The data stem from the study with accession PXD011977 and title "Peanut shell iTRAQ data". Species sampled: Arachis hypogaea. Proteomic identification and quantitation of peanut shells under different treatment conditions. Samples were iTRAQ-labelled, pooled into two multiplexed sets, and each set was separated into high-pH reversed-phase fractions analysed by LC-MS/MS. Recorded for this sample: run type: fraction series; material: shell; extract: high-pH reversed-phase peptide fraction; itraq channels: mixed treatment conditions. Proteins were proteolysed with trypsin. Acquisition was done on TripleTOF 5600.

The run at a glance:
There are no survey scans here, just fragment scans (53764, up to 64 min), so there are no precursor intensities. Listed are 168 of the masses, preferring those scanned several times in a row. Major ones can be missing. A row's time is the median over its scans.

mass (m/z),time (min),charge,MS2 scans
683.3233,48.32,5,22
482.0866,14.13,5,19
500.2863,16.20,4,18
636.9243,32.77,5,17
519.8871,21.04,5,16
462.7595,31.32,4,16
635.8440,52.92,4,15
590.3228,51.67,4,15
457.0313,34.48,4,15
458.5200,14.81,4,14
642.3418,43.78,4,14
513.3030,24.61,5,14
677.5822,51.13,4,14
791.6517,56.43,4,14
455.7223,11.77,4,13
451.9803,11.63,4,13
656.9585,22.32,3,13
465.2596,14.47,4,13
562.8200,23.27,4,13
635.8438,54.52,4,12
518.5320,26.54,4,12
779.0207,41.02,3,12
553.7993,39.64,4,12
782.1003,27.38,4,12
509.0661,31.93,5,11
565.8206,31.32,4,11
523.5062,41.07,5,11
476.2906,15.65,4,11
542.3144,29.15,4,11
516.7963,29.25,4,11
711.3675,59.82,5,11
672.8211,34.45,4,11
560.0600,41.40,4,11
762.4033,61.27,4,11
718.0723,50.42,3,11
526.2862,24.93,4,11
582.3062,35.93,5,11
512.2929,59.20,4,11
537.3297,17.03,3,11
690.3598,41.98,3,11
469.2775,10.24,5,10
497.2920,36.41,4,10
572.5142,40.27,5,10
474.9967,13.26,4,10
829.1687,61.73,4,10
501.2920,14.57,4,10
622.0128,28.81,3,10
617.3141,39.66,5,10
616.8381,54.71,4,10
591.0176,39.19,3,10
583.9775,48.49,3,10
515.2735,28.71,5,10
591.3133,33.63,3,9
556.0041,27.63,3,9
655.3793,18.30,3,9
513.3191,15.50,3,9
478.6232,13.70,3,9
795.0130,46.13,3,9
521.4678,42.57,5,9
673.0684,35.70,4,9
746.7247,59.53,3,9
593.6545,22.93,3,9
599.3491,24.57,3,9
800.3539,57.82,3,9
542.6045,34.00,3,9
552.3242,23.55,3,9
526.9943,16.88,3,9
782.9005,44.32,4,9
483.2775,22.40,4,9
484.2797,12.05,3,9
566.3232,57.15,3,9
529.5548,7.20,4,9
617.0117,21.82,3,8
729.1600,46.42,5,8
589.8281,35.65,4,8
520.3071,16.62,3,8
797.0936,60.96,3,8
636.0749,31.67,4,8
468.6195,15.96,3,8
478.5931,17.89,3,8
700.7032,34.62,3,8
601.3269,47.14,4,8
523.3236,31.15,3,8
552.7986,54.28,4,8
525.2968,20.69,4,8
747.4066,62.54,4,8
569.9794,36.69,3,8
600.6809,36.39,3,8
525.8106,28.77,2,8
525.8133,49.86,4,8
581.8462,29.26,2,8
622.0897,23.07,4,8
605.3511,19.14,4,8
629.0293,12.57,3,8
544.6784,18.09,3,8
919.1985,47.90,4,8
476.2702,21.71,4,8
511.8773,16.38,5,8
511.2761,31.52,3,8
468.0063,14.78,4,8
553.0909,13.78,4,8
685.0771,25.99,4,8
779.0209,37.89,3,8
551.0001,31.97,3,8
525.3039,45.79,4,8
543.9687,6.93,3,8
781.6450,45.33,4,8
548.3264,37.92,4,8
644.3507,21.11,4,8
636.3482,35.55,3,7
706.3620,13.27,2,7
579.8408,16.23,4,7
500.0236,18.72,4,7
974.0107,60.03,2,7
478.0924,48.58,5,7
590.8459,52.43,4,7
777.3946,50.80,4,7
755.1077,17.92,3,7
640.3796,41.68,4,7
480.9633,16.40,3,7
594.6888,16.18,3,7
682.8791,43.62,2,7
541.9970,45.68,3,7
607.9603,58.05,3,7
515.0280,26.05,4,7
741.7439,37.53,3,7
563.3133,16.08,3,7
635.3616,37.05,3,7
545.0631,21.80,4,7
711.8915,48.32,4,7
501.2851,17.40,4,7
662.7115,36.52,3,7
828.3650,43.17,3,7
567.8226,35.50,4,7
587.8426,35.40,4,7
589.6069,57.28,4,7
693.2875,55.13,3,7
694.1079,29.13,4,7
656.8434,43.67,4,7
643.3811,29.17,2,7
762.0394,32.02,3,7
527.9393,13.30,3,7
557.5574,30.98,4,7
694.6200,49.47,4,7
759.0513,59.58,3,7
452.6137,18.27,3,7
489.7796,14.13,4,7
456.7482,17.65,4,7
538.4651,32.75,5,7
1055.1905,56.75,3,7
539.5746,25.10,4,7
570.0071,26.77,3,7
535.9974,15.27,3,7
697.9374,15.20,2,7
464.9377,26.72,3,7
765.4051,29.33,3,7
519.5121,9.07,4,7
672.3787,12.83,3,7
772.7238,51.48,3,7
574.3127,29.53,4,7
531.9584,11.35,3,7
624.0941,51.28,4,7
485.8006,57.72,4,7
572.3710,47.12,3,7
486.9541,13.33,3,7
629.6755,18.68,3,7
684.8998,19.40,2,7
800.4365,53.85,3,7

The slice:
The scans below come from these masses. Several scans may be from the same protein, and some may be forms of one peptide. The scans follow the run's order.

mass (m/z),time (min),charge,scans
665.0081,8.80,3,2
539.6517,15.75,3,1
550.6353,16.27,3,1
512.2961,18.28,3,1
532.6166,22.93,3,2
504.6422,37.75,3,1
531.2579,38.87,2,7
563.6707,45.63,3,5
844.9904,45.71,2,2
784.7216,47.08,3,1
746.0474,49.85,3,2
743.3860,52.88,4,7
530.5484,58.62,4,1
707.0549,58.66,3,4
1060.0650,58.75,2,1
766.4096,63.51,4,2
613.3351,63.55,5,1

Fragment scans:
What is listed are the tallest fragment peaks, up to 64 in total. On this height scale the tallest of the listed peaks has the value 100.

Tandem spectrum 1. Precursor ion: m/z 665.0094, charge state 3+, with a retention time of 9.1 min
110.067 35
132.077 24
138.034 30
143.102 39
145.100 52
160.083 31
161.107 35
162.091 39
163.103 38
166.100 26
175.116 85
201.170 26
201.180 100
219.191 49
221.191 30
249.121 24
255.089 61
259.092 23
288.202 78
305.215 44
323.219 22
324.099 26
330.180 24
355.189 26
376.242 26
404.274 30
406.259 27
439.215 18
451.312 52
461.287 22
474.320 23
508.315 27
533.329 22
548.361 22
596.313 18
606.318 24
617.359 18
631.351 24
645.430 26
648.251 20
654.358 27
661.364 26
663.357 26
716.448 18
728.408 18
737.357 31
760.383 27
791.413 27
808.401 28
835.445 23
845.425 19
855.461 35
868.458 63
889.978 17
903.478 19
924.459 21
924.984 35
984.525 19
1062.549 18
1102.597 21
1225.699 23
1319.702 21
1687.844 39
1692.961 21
Fragment ions: -
Likeliest peptide: no reliable match

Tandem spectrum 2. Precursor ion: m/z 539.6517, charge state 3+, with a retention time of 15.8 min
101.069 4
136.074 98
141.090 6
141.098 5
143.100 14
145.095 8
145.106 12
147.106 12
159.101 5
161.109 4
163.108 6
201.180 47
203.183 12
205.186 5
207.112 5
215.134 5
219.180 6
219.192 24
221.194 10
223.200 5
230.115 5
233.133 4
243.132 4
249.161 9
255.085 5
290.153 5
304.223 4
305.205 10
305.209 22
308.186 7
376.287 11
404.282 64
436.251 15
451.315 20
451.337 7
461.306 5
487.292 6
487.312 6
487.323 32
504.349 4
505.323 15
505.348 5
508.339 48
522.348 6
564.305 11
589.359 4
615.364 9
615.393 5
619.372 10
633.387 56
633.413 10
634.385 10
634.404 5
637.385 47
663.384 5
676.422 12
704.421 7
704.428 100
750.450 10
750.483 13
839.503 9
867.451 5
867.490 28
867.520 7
Fragment ions:
* 451.315 = y1+
* 508.339 = y2+
* 637.385 = y3+
* 404.282 = b1+
* 505.323 = b2+
* 633.387 = b3+
* 704.428 = b4+
* 867.490 = b5+
* 619.372 = y3-H2O+
* 487.323 = b2-H2O+
* 376.287 = a1+
* 230.115 = int. TQ
* 243.132 = int. LE
* 136.074 = immonium Y
* 634.385 = b3+ M+1
Likeliest peptide: (itraq8)-VTQAYLEGK(itraq8) [0.99]
Protein: Probable bifunctional methylthioribulose-1-phosphate dehydratase/enolase-phosphatase E1 (Ahy_B08g092587, A0A444Y4A9)

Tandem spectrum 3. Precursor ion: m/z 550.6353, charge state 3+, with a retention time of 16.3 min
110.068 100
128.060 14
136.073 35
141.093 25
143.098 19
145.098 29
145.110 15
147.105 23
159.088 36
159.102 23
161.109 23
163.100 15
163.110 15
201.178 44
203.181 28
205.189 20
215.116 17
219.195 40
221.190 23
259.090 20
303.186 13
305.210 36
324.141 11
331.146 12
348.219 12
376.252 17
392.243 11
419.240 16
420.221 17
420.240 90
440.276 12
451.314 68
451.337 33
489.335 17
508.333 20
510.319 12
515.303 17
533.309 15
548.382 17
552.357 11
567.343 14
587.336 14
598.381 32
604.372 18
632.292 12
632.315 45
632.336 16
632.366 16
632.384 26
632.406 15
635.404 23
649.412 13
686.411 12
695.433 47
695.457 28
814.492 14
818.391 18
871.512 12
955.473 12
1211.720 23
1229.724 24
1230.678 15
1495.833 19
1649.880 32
Fragment ions:
* 451.314 = y1+
* 598.381 = y2+
* 695.433 = y3+
* 348.219 = y3++
* 420.240 = b1+
* 632.315 = b3+
* 818.391 = b4+
* 392.243 = a1+
* 1649.880 = prec+
* 110.068 = immonium H
* 159.088 = immonium W
* 305.210 = whole tag
Likeliest peptide: (itraq8)-DPDWHPFK(itraq8) [0.99]
Protein: Protein INVOLVED IN DE NOVO 2 (Ahy_B07g087694, A0A444YCR9)

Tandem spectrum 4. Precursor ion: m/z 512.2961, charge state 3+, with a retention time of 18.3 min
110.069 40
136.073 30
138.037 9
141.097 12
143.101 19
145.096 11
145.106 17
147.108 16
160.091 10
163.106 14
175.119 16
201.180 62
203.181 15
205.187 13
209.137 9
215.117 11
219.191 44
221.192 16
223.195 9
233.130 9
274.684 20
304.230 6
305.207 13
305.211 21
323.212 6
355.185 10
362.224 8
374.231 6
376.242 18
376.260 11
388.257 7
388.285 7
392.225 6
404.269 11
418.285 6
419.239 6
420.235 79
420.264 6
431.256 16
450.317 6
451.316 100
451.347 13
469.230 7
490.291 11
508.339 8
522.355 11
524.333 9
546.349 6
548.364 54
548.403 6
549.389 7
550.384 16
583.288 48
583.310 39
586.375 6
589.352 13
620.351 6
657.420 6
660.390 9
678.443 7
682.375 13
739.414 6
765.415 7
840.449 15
Fragment ions:
* 451.316 = y1+
* 548.364 = y2+
* 274.684 = y2++
* 420.235 = b1+
* 583.310 = b2+
* 682.375 = b3+
* 840.449 = b5+
* 765.415 = b4-H2O+
* 136.073 = immonium Y
* 305.211 = whole tag
Likeliest peptide: (itraq8)-DYVTGFPK(itraq8) [0.99]
Protein: Enoyl reductase (ER) domain-containing protein (Ahy_A02g009979, A0A445EIN6)

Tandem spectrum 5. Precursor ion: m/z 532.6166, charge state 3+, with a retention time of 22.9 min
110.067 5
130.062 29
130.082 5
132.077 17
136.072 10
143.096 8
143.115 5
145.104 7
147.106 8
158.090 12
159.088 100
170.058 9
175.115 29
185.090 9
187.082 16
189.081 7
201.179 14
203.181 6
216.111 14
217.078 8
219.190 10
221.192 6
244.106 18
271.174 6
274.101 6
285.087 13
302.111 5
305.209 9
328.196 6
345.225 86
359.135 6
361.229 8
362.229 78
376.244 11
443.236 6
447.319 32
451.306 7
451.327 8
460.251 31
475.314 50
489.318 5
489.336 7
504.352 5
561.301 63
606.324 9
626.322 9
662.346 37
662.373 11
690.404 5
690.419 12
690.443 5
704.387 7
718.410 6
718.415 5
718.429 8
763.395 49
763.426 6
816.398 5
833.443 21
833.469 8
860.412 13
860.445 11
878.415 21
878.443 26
Fragment ions:
* 345.225 = y3+
* 460.251 = y4+
* 561.301 = y5+
* 662.346 = y6+
* 763.395 = y7+
* 878.415 = y8+
* 362.229 = b1+
* 475.314 = b2+
* 718.415 = b4+
* 833.443 = b5+
* 158.090 = y1-NH3+
* 271.174 = y2-NH3+
* 328.196 = y3-NH3+
* 860.412 = y8-H2O+
* 447.319 = a2+
* 504.352 = a3+
* 690.419 = a4+
* 216.111 = int. GW-CO
* 244.106 = int. GW
* 274.101 = int. TDG
* 302.111 = int. WD
* 359.135 = int. GWD
Likeliest peptide: (itraq8)-GLGWDTTTDGLR [0.99]
Protein: RRM domain-containing protein (Ahy_A03g014797, A0A445DYM4)

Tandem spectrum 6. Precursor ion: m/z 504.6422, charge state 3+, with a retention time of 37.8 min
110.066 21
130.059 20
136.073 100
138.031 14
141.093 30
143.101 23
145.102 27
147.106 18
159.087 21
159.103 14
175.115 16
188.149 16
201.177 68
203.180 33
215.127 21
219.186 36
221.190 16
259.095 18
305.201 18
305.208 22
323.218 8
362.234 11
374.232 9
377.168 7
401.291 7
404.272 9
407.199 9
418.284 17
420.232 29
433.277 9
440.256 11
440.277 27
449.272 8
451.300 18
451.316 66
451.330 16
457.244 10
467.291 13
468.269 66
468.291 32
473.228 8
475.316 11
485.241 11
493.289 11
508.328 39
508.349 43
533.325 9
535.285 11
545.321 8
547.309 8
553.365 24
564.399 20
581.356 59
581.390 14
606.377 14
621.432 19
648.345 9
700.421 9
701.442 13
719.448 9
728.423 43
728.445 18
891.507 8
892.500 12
Fragment ions:
* 451.316 = y1+
* 508.349 = y2+
* 621.432 = y3+
* 468.269 = b1+
* 581.356 = b2+
* 728.423 = b3+
* 891.507 = b4+
* 440.277 = a1+
* 553.365 = a2+
* 700.421 = a3+
* 136.073 = immonium Y
* 305.208 = whole tag
Likeliest peptide: (itraq8)-YLFYLGK(itraq8) [0.99]
Protein: PCI domain-containing protein (Ahy_A07g034732, A0A445CCK0)

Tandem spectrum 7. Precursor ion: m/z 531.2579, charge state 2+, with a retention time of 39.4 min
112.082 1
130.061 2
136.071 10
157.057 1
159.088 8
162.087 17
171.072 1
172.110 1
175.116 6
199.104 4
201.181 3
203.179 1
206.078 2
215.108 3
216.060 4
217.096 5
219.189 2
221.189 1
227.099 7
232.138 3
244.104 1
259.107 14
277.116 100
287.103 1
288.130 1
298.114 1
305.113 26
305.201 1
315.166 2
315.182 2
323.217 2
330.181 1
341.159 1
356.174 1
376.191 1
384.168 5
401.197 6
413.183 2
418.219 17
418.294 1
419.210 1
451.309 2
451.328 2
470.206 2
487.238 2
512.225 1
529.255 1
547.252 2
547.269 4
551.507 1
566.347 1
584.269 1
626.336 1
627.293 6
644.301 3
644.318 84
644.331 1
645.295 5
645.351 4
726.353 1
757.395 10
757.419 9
Fragment ions: -
Likeliest peptide: no reliable match

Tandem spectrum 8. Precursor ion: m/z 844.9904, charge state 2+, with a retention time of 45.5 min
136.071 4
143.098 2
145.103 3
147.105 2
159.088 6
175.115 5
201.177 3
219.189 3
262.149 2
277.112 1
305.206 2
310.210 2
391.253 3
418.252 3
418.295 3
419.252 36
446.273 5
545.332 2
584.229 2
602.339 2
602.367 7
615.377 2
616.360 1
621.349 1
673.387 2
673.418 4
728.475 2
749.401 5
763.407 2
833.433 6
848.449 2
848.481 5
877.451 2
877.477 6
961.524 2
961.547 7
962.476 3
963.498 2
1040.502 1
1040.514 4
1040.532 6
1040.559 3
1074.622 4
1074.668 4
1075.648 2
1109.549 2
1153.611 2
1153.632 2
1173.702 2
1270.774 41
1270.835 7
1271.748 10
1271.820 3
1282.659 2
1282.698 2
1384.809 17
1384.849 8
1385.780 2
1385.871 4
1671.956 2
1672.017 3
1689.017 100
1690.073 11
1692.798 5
Fragment ions:
* 749.401 = y7+
* 848.449 = y8+
* 961.547 = y9+
* 1074.622 = y10+
* 1173.702 = y11+
* 1270.774 = y12+
* 419.252 = b1+
* 615.377 = b3+
* 728.475 = b4+
* 1385.871 = b11+
* 391.253 = a1+
* 310.210 = int. PVI
Likeliest peptide: (itraq8)-NPVIIVGAGIFER [0.99]
Protein: NADH dehydrogenase [ubiquinone] iron-sulfur protein 1, mitochondrial (Ahy_A03g011295, A0A445DQB8)
Another precursor seems to contribute: (itraq8)-IESEGGYIETWNPNNQEFEC(cam)AGVALSR/4 at m/z 844.39, with y4+ 446.273, y6+ 602.367, y8+ 833.433, y9+ 962.476, y10+ 1109.549, b8+ 1153.611

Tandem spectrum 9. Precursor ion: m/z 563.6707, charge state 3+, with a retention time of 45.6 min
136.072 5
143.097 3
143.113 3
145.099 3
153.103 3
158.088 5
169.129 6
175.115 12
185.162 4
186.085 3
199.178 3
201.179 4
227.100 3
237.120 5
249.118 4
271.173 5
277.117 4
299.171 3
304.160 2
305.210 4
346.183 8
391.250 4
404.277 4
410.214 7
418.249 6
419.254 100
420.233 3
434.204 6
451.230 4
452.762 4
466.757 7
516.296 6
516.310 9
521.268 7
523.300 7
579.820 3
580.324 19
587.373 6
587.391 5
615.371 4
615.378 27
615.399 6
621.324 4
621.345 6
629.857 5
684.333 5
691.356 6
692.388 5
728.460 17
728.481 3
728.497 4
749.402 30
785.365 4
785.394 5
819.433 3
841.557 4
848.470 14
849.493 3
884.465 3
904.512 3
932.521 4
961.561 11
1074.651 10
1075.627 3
Same neutral mass as scan 8, in a different charge state and at about the same time. The peaks in common include that scan's b1+, b3+, b4+, y7+ and y9+.
Fragment ions:
* 304.160 = y2+
* 451.230 = y3+
* 621.345 = y5+
* 692.388 = y6+
* 749.402 = y7+
* 848.470 = y8+
* 961.561 = y9+
* 1074.651 = y10+
* 419.254 = b1+
* 516.310 = b2+
* 615.378 = b3+
* 728.460 = b4+
* 841.557 = b5+
* 434.204 = y3-NH3+
* 587.373 = a3+
* 299.171 = int. GAGI
Likeliest peptide: (itraq8)-NPVIIVGAGIFER [0.99]
Protein: NADH dehydrogenase [ubiquinone] iron-sulfur protein 1, mitochondrial (Ahy_A03g011295, A0A445DQB8)
Another precursor seems to contribute: (itraq8)-RDDQILNVLVTYTASSR/4 at m/z 564.56, with y5+ 521.268, y6+ 684.333, b4+ 819.433, b5+ 932.521

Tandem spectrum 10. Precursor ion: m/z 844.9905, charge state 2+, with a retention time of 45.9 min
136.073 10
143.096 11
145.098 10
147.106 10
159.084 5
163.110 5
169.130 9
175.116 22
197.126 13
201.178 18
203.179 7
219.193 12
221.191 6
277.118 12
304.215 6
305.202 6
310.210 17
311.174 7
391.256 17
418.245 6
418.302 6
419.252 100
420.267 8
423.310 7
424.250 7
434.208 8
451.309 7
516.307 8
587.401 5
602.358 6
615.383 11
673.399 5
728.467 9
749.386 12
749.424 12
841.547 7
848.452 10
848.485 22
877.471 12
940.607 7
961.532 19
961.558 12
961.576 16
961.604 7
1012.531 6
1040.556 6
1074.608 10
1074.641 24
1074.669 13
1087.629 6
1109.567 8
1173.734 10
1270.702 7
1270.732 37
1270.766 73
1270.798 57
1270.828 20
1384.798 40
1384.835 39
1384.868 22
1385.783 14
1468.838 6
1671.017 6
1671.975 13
Same precursor as scan 8 and at about the same time. Recurring here: that scan's b1+, b3+, b4+, y7+, y8+, y9+, y10+ and y12+.
Fragment ions:
* 175.116 = y1+
* 749.386 = y7+
* 848.452 = y8+
* 961.558 = y9+
* 1074.641 = y10+
* 1270.766 = y12+
* 419.252 = b1+
* 516.307 = b2+
* 615.383 = b3+
* 728.467 = b4+
* 841.547 = b5+
* 940.607 = b6+
* 434.208 = y3-NH3+
* 391.256 = a1+
* 310.210 = int. PVI
Likeliest peptide: (itraq8)-NPVIIVGAGIFER [0.99]
Protein: NADH dehydrogenase [ubiquinone] iron-sulfur protein 1, mitochondrial (Ahy_A03g011295, A0A445DQB8)

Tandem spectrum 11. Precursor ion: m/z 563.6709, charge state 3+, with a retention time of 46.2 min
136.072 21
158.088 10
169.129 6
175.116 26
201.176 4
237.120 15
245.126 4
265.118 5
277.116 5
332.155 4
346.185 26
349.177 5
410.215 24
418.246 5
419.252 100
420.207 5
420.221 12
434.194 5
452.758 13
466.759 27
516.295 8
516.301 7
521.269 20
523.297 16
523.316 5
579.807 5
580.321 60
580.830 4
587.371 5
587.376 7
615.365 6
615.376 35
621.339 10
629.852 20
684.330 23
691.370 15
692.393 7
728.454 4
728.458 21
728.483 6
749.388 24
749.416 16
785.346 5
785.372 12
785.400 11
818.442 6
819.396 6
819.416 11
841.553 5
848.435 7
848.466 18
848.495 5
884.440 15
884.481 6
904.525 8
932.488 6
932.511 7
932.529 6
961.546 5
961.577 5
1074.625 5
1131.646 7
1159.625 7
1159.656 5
Same precursor as scan 9. Recurring here: scan 9's b2+, b3+, b4+, b5+, y5+, y7+, y8+ and y9+.
Fragment ions:
* 175.116 = y1+
* 621.339 = y5+
* 749.388 = y7+
* 848.466 = y8+
* 961.546 = y9+
* 1074.625 = y10+
* 419.252 = b1+
* 516.301 = b2+
* 615.376 = b3+
* 728.458 = b4+
* 841.553 = b5+
* 587.376 = a3+
Likeliest peptide: (itraq8)-NPVIIVGAGIFER [0.99]
Protein: NADH dehydrogenase [ubiquinone] iron-sulfur protein 1, mitochondrial (Ahy_A03g011295, A0A445DQB8)
Another precursor seems to contribute: (itraq8)-RDDQILNVLVTYTASSR/4 at m/z 564.56, with y4+ 420.221, y5+ 521.269, y6+ 684.330, y7+ 785.372, y8+ 884.440, b5+ 932.511

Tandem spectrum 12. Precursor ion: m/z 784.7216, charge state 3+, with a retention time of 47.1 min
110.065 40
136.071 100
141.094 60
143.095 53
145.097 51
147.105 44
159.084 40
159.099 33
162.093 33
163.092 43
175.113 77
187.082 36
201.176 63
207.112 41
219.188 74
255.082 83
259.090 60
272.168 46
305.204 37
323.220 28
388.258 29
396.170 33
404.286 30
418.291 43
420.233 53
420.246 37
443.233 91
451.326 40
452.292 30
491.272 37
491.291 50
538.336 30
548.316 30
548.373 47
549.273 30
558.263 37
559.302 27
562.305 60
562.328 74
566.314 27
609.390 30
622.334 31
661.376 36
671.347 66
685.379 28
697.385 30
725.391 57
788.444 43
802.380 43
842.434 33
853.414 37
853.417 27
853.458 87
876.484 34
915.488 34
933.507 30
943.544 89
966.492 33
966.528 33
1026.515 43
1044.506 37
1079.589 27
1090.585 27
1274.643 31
Fragment ions:
* 272.168 = y2+
* 443.233 = y4+
* 558.263 = y5+
* 671.347 = y6+
* 802.380 = y7+
* 915.488 = y8+
* 1044.506 = y9+
* 420.246 = b1+
* 491.272 = b2+
* 562.305 = b3+
* 725.391 = b4+
* 853.417 = b5+
* 966.528 = b6+
* 1079.589 = b7+
* 1026.515 = y9-H2O+
Likeliest peptide: (itraq8)-DAAYQIINDELMLDGNPR [0.99]
Protein: a variant or close relative of Glutamate decarboxylase (Ahy_B05g075661, A0A444Z1P6)

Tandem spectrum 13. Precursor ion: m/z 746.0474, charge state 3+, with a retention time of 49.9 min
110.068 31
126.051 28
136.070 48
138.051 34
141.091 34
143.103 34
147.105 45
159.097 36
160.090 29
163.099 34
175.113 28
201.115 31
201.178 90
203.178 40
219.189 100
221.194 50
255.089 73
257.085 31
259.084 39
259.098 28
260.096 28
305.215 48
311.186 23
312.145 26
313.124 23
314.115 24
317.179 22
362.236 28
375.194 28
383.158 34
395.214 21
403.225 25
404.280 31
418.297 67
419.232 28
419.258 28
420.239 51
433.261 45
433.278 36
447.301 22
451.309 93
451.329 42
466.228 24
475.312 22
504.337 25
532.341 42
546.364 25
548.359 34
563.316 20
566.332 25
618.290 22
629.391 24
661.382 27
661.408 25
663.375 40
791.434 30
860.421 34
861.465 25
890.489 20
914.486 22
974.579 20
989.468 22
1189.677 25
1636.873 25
Fragment ions:
* 375.194 = y3+
* 618.290 = y5+
* 860.421 = y7+
* 989.468 = y8+
* 419.258 = b1+
* 532.341 = b2+
* 663.375 = b3+
* 791.434 = b4+
* 504.337 = a2+
* 305.215 = whole tag
Likeliest peptide: (itraq8)-NLMQQLSQELEQDEAR [0.90]
Protein: RRM domain-containing protein (Ahy_A01g004145, A0A445EV12)

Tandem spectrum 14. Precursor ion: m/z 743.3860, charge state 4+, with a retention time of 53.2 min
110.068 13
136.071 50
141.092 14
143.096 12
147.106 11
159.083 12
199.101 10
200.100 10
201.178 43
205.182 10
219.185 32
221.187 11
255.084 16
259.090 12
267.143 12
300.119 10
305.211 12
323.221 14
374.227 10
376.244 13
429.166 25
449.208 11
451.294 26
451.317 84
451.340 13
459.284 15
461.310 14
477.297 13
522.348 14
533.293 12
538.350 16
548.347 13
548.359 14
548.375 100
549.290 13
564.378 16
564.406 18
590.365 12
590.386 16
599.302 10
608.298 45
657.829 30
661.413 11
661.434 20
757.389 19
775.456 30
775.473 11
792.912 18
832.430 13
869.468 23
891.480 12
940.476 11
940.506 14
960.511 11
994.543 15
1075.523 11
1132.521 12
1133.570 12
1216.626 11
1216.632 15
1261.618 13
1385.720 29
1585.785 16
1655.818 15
Fragment ions:
* 451.317 = y1+
* 538.350 = y2+
* 869.468 = y5+
* 940.476 = y6+
* 1216.632 = y8+
* 461.310 = b2+
* 608.298 = b8++
* 657.829 = b9++
* 1385.720 = b10+
* 757.389 = b11++
* 792.912 = b12++
* 1655.818 = b13+
* 599.302 = b8-H2O++
* 305.211 = whole tag
Likeliest peptide: (itraq8)-GVHLMEEDVAQAAVYLASDESK(itraq8) [0.99]
Protein: Secoisolariciresinol dehydrogenase (Ahy_B05g074210, A0A444YY76)

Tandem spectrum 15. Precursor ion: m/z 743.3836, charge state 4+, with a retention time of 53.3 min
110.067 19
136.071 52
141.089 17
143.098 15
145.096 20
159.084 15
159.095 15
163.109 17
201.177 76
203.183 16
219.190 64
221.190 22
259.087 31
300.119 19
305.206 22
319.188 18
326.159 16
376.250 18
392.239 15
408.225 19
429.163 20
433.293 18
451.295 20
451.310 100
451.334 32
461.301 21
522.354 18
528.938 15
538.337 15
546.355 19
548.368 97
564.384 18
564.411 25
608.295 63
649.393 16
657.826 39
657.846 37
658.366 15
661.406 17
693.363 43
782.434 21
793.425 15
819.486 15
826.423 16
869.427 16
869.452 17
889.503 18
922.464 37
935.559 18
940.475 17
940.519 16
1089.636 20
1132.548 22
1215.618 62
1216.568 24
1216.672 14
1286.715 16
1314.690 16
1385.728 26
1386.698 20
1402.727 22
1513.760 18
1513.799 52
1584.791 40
The same precursor as scan 14 and at about the same time. The peaks in common include scan 14's b2+, b8++, b10+, y1+, y5+ and y6+.
Fragment ions:
* 451.310 = y1+
* 782.434 = y4+
* 869.452 = y5+
* 940.475 = y6+
* 658.366 = y9++
* 793.425 = y12++
* 461.301 = b2+
* 1215.618 = b8+
* 608.295 = b8++
* 1314.690 = b9+
* 657.846 = b9++
* 1385.728 = b10+
* 693.363 = b10++
* 1513.760 = b11+
* 1584.791 = b12+
* 649.393 = y3-H2O+
* 922.464 = y6-H2O+
Likeliest peptide: (itraq8)-GVHLMEEDVAQAAVYLASDESK(itraq8) [0.99]
Protein: Secoisolariciresinol dehydrogenase (Ahy_B05g074210, A0A444YY76)

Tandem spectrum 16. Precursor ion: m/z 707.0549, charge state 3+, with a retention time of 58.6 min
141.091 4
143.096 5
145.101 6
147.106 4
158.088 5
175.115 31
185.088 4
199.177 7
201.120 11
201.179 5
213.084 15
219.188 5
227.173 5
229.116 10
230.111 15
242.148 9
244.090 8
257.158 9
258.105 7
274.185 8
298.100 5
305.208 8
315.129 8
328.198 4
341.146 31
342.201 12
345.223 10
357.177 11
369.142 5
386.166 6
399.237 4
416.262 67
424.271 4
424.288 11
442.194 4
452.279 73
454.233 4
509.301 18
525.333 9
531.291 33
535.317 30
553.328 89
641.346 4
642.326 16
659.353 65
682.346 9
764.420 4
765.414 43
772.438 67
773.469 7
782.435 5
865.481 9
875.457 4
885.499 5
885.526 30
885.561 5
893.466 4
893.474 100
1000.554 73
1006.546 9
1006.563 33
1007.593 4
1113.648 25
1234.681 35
Fragment ions:
* 274.185 = y2+
* 345.223 = y3+
* 416.262 = y4+
* 531.291 = y5+
* 659.353 = y6+
* 772.438 = y7+
* 885.526 = y8+
* 1000.554 = y9+
* 1113.648 = y10+
* 452.279 = b1+
* 553.328 = b2+
* 765.414 = b4+
* 893.466 = b5+
* 1006.546 = b6+
* 1234.681 = b8+
* 257.158 = y2-NH3+
* 328.198 = y3-NH3+
* 399.237 = y4-NH3+
* 641.346 = y6-H2O+
* 642.326 = y6-NH3+
* 535.317 = b2-H2O+
* 875.457 = b5-H2O+
* 424.288 = a1+
* 525.333 = a2+
* 865.481 = a5+
* 315.129 = int. QDA
* 341.146 = int. PDQ
* 342.201 = int. LLD
* 357.177 = int. DQL
* 386.166 = int. QDAA
* 442.194 = int. TPDQ
* 454.233 = int. PDQL
* 682.346 = int. PDQLLD
Likeliest peptide: (itraq8)-FTPDQLLDILQDAAVR [0.99]
Protein: RRM domain-containing protein (Ahy_A03g014797, A0A445DYM4)

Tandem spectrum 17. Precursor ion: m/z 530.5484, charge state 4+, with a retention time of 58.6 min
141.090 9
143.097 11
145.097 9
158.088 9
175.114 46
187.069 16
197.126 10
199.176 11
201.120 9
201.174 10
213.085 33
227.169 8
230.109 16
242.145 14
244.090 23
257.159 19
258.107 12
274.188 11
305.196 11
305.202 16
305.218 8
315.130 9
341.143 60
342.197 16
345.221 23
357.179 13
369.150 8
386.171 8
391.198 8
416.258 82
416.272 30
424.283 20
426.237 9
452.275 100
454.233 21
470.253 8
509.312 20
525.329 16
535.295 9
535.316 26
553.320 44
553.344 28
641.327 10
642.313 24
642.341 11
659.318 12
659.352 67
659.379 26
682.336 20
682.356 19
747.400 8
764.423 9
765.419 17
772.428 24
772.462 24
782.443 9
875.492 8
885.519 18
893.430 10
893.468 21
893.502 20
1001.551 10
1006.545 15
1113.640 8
The same neutral mass as scan 16, at another charge and at about the same time. Recurring here: that scan's b6+, y2+, y3+, y4+, y6+, y7+, y8+ and y10+.
Fragment ions:
* 274.188 = y2+
* 345.221 = y3+
* 416.258 = y4+
* 659.352 = y6+
* 772.428 = y7+
* 885.519 = y8+
* 1113.640 = y10+
* 452.275 = b1+
* 553.320 = b2+
* 765.419 = b4+
* 893.468 = b5+
* 1006.545 = b6+
* 257.159 = y2-NH3+
* 641.327 = y6-H2O+
* 642.313 = y6-NH3+
* 535.316 = b2-H2O+
* 747.400 = b4-H2O+
* 424.283 = a1+
* 525.329 = a2+
* 213.085 = int. PD
* 244.090 = int. DQ
* 258.107 = int. DAA
* 315.130 = int. QDA
* 341.143 = int. PDQ
* 357.179 = int. DQL
* 454.233 = int. PDQL
* 682.336 = int. PDQLLD
Likeliest peptide: (itraq8)-FTPDQLLDILQDAAVR [0.99]
Protein: RRM domain-containing protein (Ahy_A03g014797, A0A445DYM4)

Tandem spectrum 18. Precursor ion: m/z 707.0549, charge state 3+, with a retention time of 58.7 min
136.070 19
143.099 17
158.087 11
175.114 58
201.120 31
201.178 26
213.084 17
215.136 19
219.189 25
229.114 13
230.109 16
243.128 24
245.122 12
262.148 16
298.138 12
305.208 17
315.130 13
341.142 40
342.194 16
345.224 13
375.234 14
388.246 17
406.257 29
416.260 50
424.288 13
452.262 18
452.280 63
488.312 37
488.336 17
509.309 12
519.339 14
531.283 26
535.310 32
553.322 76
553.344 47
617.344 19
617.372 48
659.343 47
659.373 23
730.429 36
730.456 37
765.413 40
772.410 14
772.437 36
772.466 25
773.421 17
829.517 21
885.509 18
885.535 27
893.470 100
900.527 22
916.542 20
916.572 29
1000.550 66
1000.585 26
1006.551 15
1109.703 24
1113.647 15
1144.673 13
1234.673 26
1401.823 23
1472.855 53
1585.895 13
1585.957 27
Same precursor as scan 16 and at about the same time. Shared peaks include that scan's y3+, y4+, y5+, y6+, y7+, y8+, y9+ and y10+.
Fragment ions:
* 345.224 = y3+
* 416.260 = y4+
* 531.283 = y5+
* 659.343 = y6+
* 772.437 = y7+
* 885.509 = y8+
* 1000.550 = y9+
* 1113.647 = y10+
* 452.280 = b1+
* 553.322 = b2+
* 765.413 = b4+
* 893.470 = b5+
* 1006.551 = b6+
* 1234.673 = b8+
* 535.310 = b2-H2O+
* 424.288 = a1+
* 315.130 = int. QDA
Likeliest peptide: (itraq8)-FTPDQLLDILQDAAVR [0.99]
Protein: RRM domain-containing protein (Ahy_A03g014797, A0A445DYM4)
Another precursor seems to contribute: (itraq8)-TITGK(itraq8)YEALVDISVIEILSR/4 at m/z 707.91, with y3+ 375.234, y7+ 829.517, y8+ 916.542, b7+ 1401.823, b8+ 1472.855

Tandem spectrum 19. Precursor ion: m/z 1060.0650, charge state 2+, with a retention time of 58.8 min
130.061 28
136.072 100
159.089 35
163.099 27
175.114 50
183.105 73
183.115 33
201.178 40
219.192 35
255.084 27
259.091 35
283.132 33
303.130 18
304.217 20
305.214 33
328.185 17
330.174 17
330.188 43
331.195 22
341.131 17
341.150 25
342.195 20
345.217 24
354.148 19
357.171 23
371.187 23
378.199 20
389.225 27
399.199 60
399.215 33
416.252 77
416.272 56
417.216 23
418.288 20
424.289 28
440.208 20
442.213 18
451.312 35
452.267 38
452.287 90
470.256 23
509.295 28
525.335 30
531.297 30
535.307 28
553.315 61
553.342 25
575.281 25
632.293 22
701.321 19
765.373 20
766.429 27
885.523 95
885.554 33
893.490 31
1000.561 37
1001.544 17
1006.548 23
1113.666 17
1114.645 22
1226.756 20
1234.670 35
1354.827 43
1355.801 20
Same neutral mass as scan 16, at another charge and at about the same time. Recurring here: that scan's b1+, b2+, b6+, b8+, y4+, y5+, y8+ and y9+.
Fragment ions:
* 416.272 = y4+
* 531.297 = y5+
* 885.523 = y8+
* 1000.561 = y9+
* 452.287 = b1+
* 553.342 = b2+
* 893.490 = b5+
* 1006.548 = b6+
* 1234.670 = b8+
* 424.289 = a1+
* 525.335 = a2+
* 305.214 = whole tag
Likeliest peptide: (itraq8)-FTPDQLLDILQDAAVR [0.90]
Protein: RRM domain-containing protein (Ahy_A03g014797, A0A445DYM4)

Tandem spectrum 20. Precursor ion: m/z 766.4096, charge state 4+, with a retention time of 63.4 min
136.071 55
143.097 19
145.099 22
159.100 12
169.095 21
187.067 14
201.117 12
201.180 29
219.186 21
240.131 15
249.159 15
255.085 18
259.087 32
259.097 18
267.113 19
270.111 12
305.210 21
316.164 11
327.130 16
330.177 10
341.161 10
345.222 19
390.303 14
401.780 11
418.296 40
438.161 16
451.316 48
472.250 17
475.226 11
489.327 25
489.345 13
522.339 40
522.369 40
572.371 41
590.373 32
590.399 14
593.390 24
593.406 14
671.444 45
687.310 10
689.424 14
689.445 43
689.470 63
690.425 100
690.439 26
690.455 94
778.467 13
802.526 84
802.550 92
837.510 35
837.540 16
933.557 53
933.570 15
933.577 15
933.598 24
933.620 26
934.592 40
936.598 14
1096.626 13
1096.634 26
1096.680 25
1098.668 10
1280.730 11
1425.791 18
Fragment ions:
* 451.316 = y1+
* 593.390 = y3+
* 690.439 = y4+
* 837.510 = y5+
* 936.598 = y6+
* 1280.730 = y10+
* 418.296 = b1+
* 489.327 = b2+
* 590.373 = b3+
* 689.445 = b4+
* 802.526 = b5+
* 933.577 = b6+
* 1096.634 = b7+
* 1425.791 = b10+
* 572.371 = b3-H2O+
* 671.444 = b4-H2O+
* 390.303 = a1+
* 240.131 = int. PAA
* 316.164 = int. FPA
* 305.210 = whole tag
Likeliest peptide: (itraq8)-IATVLMYLTDVEEGGETVFPAAK(itraq8) [0.99]
Protein: procollagen-proline 4-dioxygenase (Ahy_Scaffold1g107160, A0A444WUM2)

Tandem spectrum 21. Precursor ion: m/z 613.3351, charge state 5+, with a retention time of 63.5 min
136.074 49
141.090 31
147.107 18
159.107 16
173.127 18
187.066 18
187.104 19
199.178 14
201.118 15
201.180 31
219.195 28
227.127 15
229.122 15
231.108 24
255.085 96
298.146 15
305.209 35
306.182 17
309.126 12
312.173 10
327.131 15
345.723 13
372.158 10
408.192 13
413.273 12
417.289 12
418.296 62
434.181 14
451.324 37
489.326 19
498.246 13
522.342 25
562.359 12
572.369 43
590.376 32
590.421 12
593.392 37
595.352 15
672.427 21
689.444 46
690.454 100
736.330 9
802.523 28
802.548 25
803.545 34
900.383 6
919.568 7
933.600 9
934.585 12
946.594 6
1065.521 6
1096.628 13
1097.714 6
Same neutral mass as scan 20, in a different charge state and at about the same time. Recurring here: scan 20's b2+, b3+, b4+, b5+, b7+, y1+, y3+ and y4+.
Fragment ions:
* 451.324 = y1+
* 522.342 = y2+
* 593.392 = y3+
* 690.454 = y4+
* 345.723 = y4++
* 1065.521 = y17++
* 418.296 = b1+
* 489.326 = b2+
* 590.376 = b3+
* 689.444 = b4+
* 802.523 = b5+
* 1096.628 = b7+
* 672.427 = y4-H2O+
* 919.568 = y6-NH3+
* 572.369 = b3-H2O+
* 408.192 = int. LMY
* 136.074 = immonium Y
* 305.209 = whole tag
Likeliest peptide: (itraq8)-IATVLMYLTDVEEGGETVFPAAK(itraq8) [0.90]
Protein: procollagen-proline 4-dioxygenase (Ahy_Scaffold1g107160, A0A444WUM2)

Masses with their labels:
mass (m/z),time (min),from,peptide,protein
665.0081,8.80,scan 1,unlabelled,-
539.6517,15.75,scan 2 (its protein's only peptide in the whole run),(itraq8)-VTQAYLEGK(itraq8),Probable bifunctional methylthioribulose-1-phosphate dehydratase/enolase-phosphatase E1 (A0A444Y4A9) (rests on one peptide)
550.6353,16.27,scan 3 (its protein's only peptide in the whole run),(itraq8)-DPDWHPFK(itraq8),Protein INVOLVED IN DE NOVO 2 (A0A444YCR9) (rests on one peptide)
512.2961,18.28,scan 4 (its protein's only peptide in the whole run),(itraq8)-DYVTGFPK(itraq8),Enoyl reductase (ER) domain-containing protein (A0A445EIN6) (rests on one peptide)
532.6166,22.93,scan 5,(itraq8)-GLGWDTTTDGLR,RRM domain-containing protein (A0A445DYM4)
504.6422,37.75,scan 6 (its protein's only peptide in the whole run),(itraq8)-YLFYLGK(itraq8),PCI domain-containing protein (A0A445CCK0) (rests on one peptide)
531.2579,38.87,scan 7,unlabelled,-
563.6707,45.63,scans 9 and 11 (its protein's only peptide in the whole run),(itraq8)-NPVIIVGAGIFER,"NADH dehydrogenase [ubiquinone] iron-sulfur protein 1, mitochondrial (A0A445DQB8) (rests on one peptide)"
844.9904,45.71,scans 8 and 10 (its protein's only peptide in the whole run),(itraq8)-NPVIIVGAGIFER,"NADH dehydrogenase [ubiquinone] iron-sulfur protein 1, mitochondrial (A0A445DQB8) (rests on one peptide)"
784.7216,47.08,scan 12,(itraq8)-DAAYQIINDELMLDGNPR,a variant or close relative of Glutamate decarboxylase (A0A444Z1P6)
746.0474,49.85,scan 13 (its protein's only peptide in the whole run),(itraq8)-NLMQQLSQELEQDEAR,RRM domain-containing protein (A0A445EV12) (rests on one peptide)
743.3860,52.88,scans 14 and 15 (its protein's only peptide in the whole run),(itraq8)-GVHLMEEDVAQAAVYLASDESK(itraq8),Secoisolariciresinol dehydrogenase (A0A444YY76) (rests on one peptide)
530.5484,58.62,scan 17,(itraq8)-FTPDQLLDILQDAAVR,RRM domain-containing protein (A0A445DYM4)
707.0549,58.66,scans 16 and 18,(itraq8)-FTPDQLLDILQDAAVR,RRM domain-containing protein (A0A445DYM4)
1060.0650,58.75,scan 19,(itraq8)-FTPDQLLDILQDAAVR,RRM domain-containing protein (A0A445DYM4)
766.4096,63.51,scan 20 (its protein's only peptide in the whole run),(itraq8)-IATVLMYLTDVEEGGETVFPAAK(itraq8),procollagen-proline 4-dioxygenase (A0A444WUM2) (rests on one peptide)
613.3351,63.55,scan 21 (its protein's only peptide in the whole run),(itraq8)-IATVLMYLTDVEEGGETVFPAAK(itraq8),procollagen-proline 4-dioxygenase (A0A444WUM2) (rests on one peptide)

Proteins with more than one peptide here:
- Scans 5, 16, 17, 18 and 19: 2 peptides of RRM domain-containing protein (Ahy_A03g014797, A0A445DYM4). These scans cover residues 44-59 and 84-95 of its 464 residues.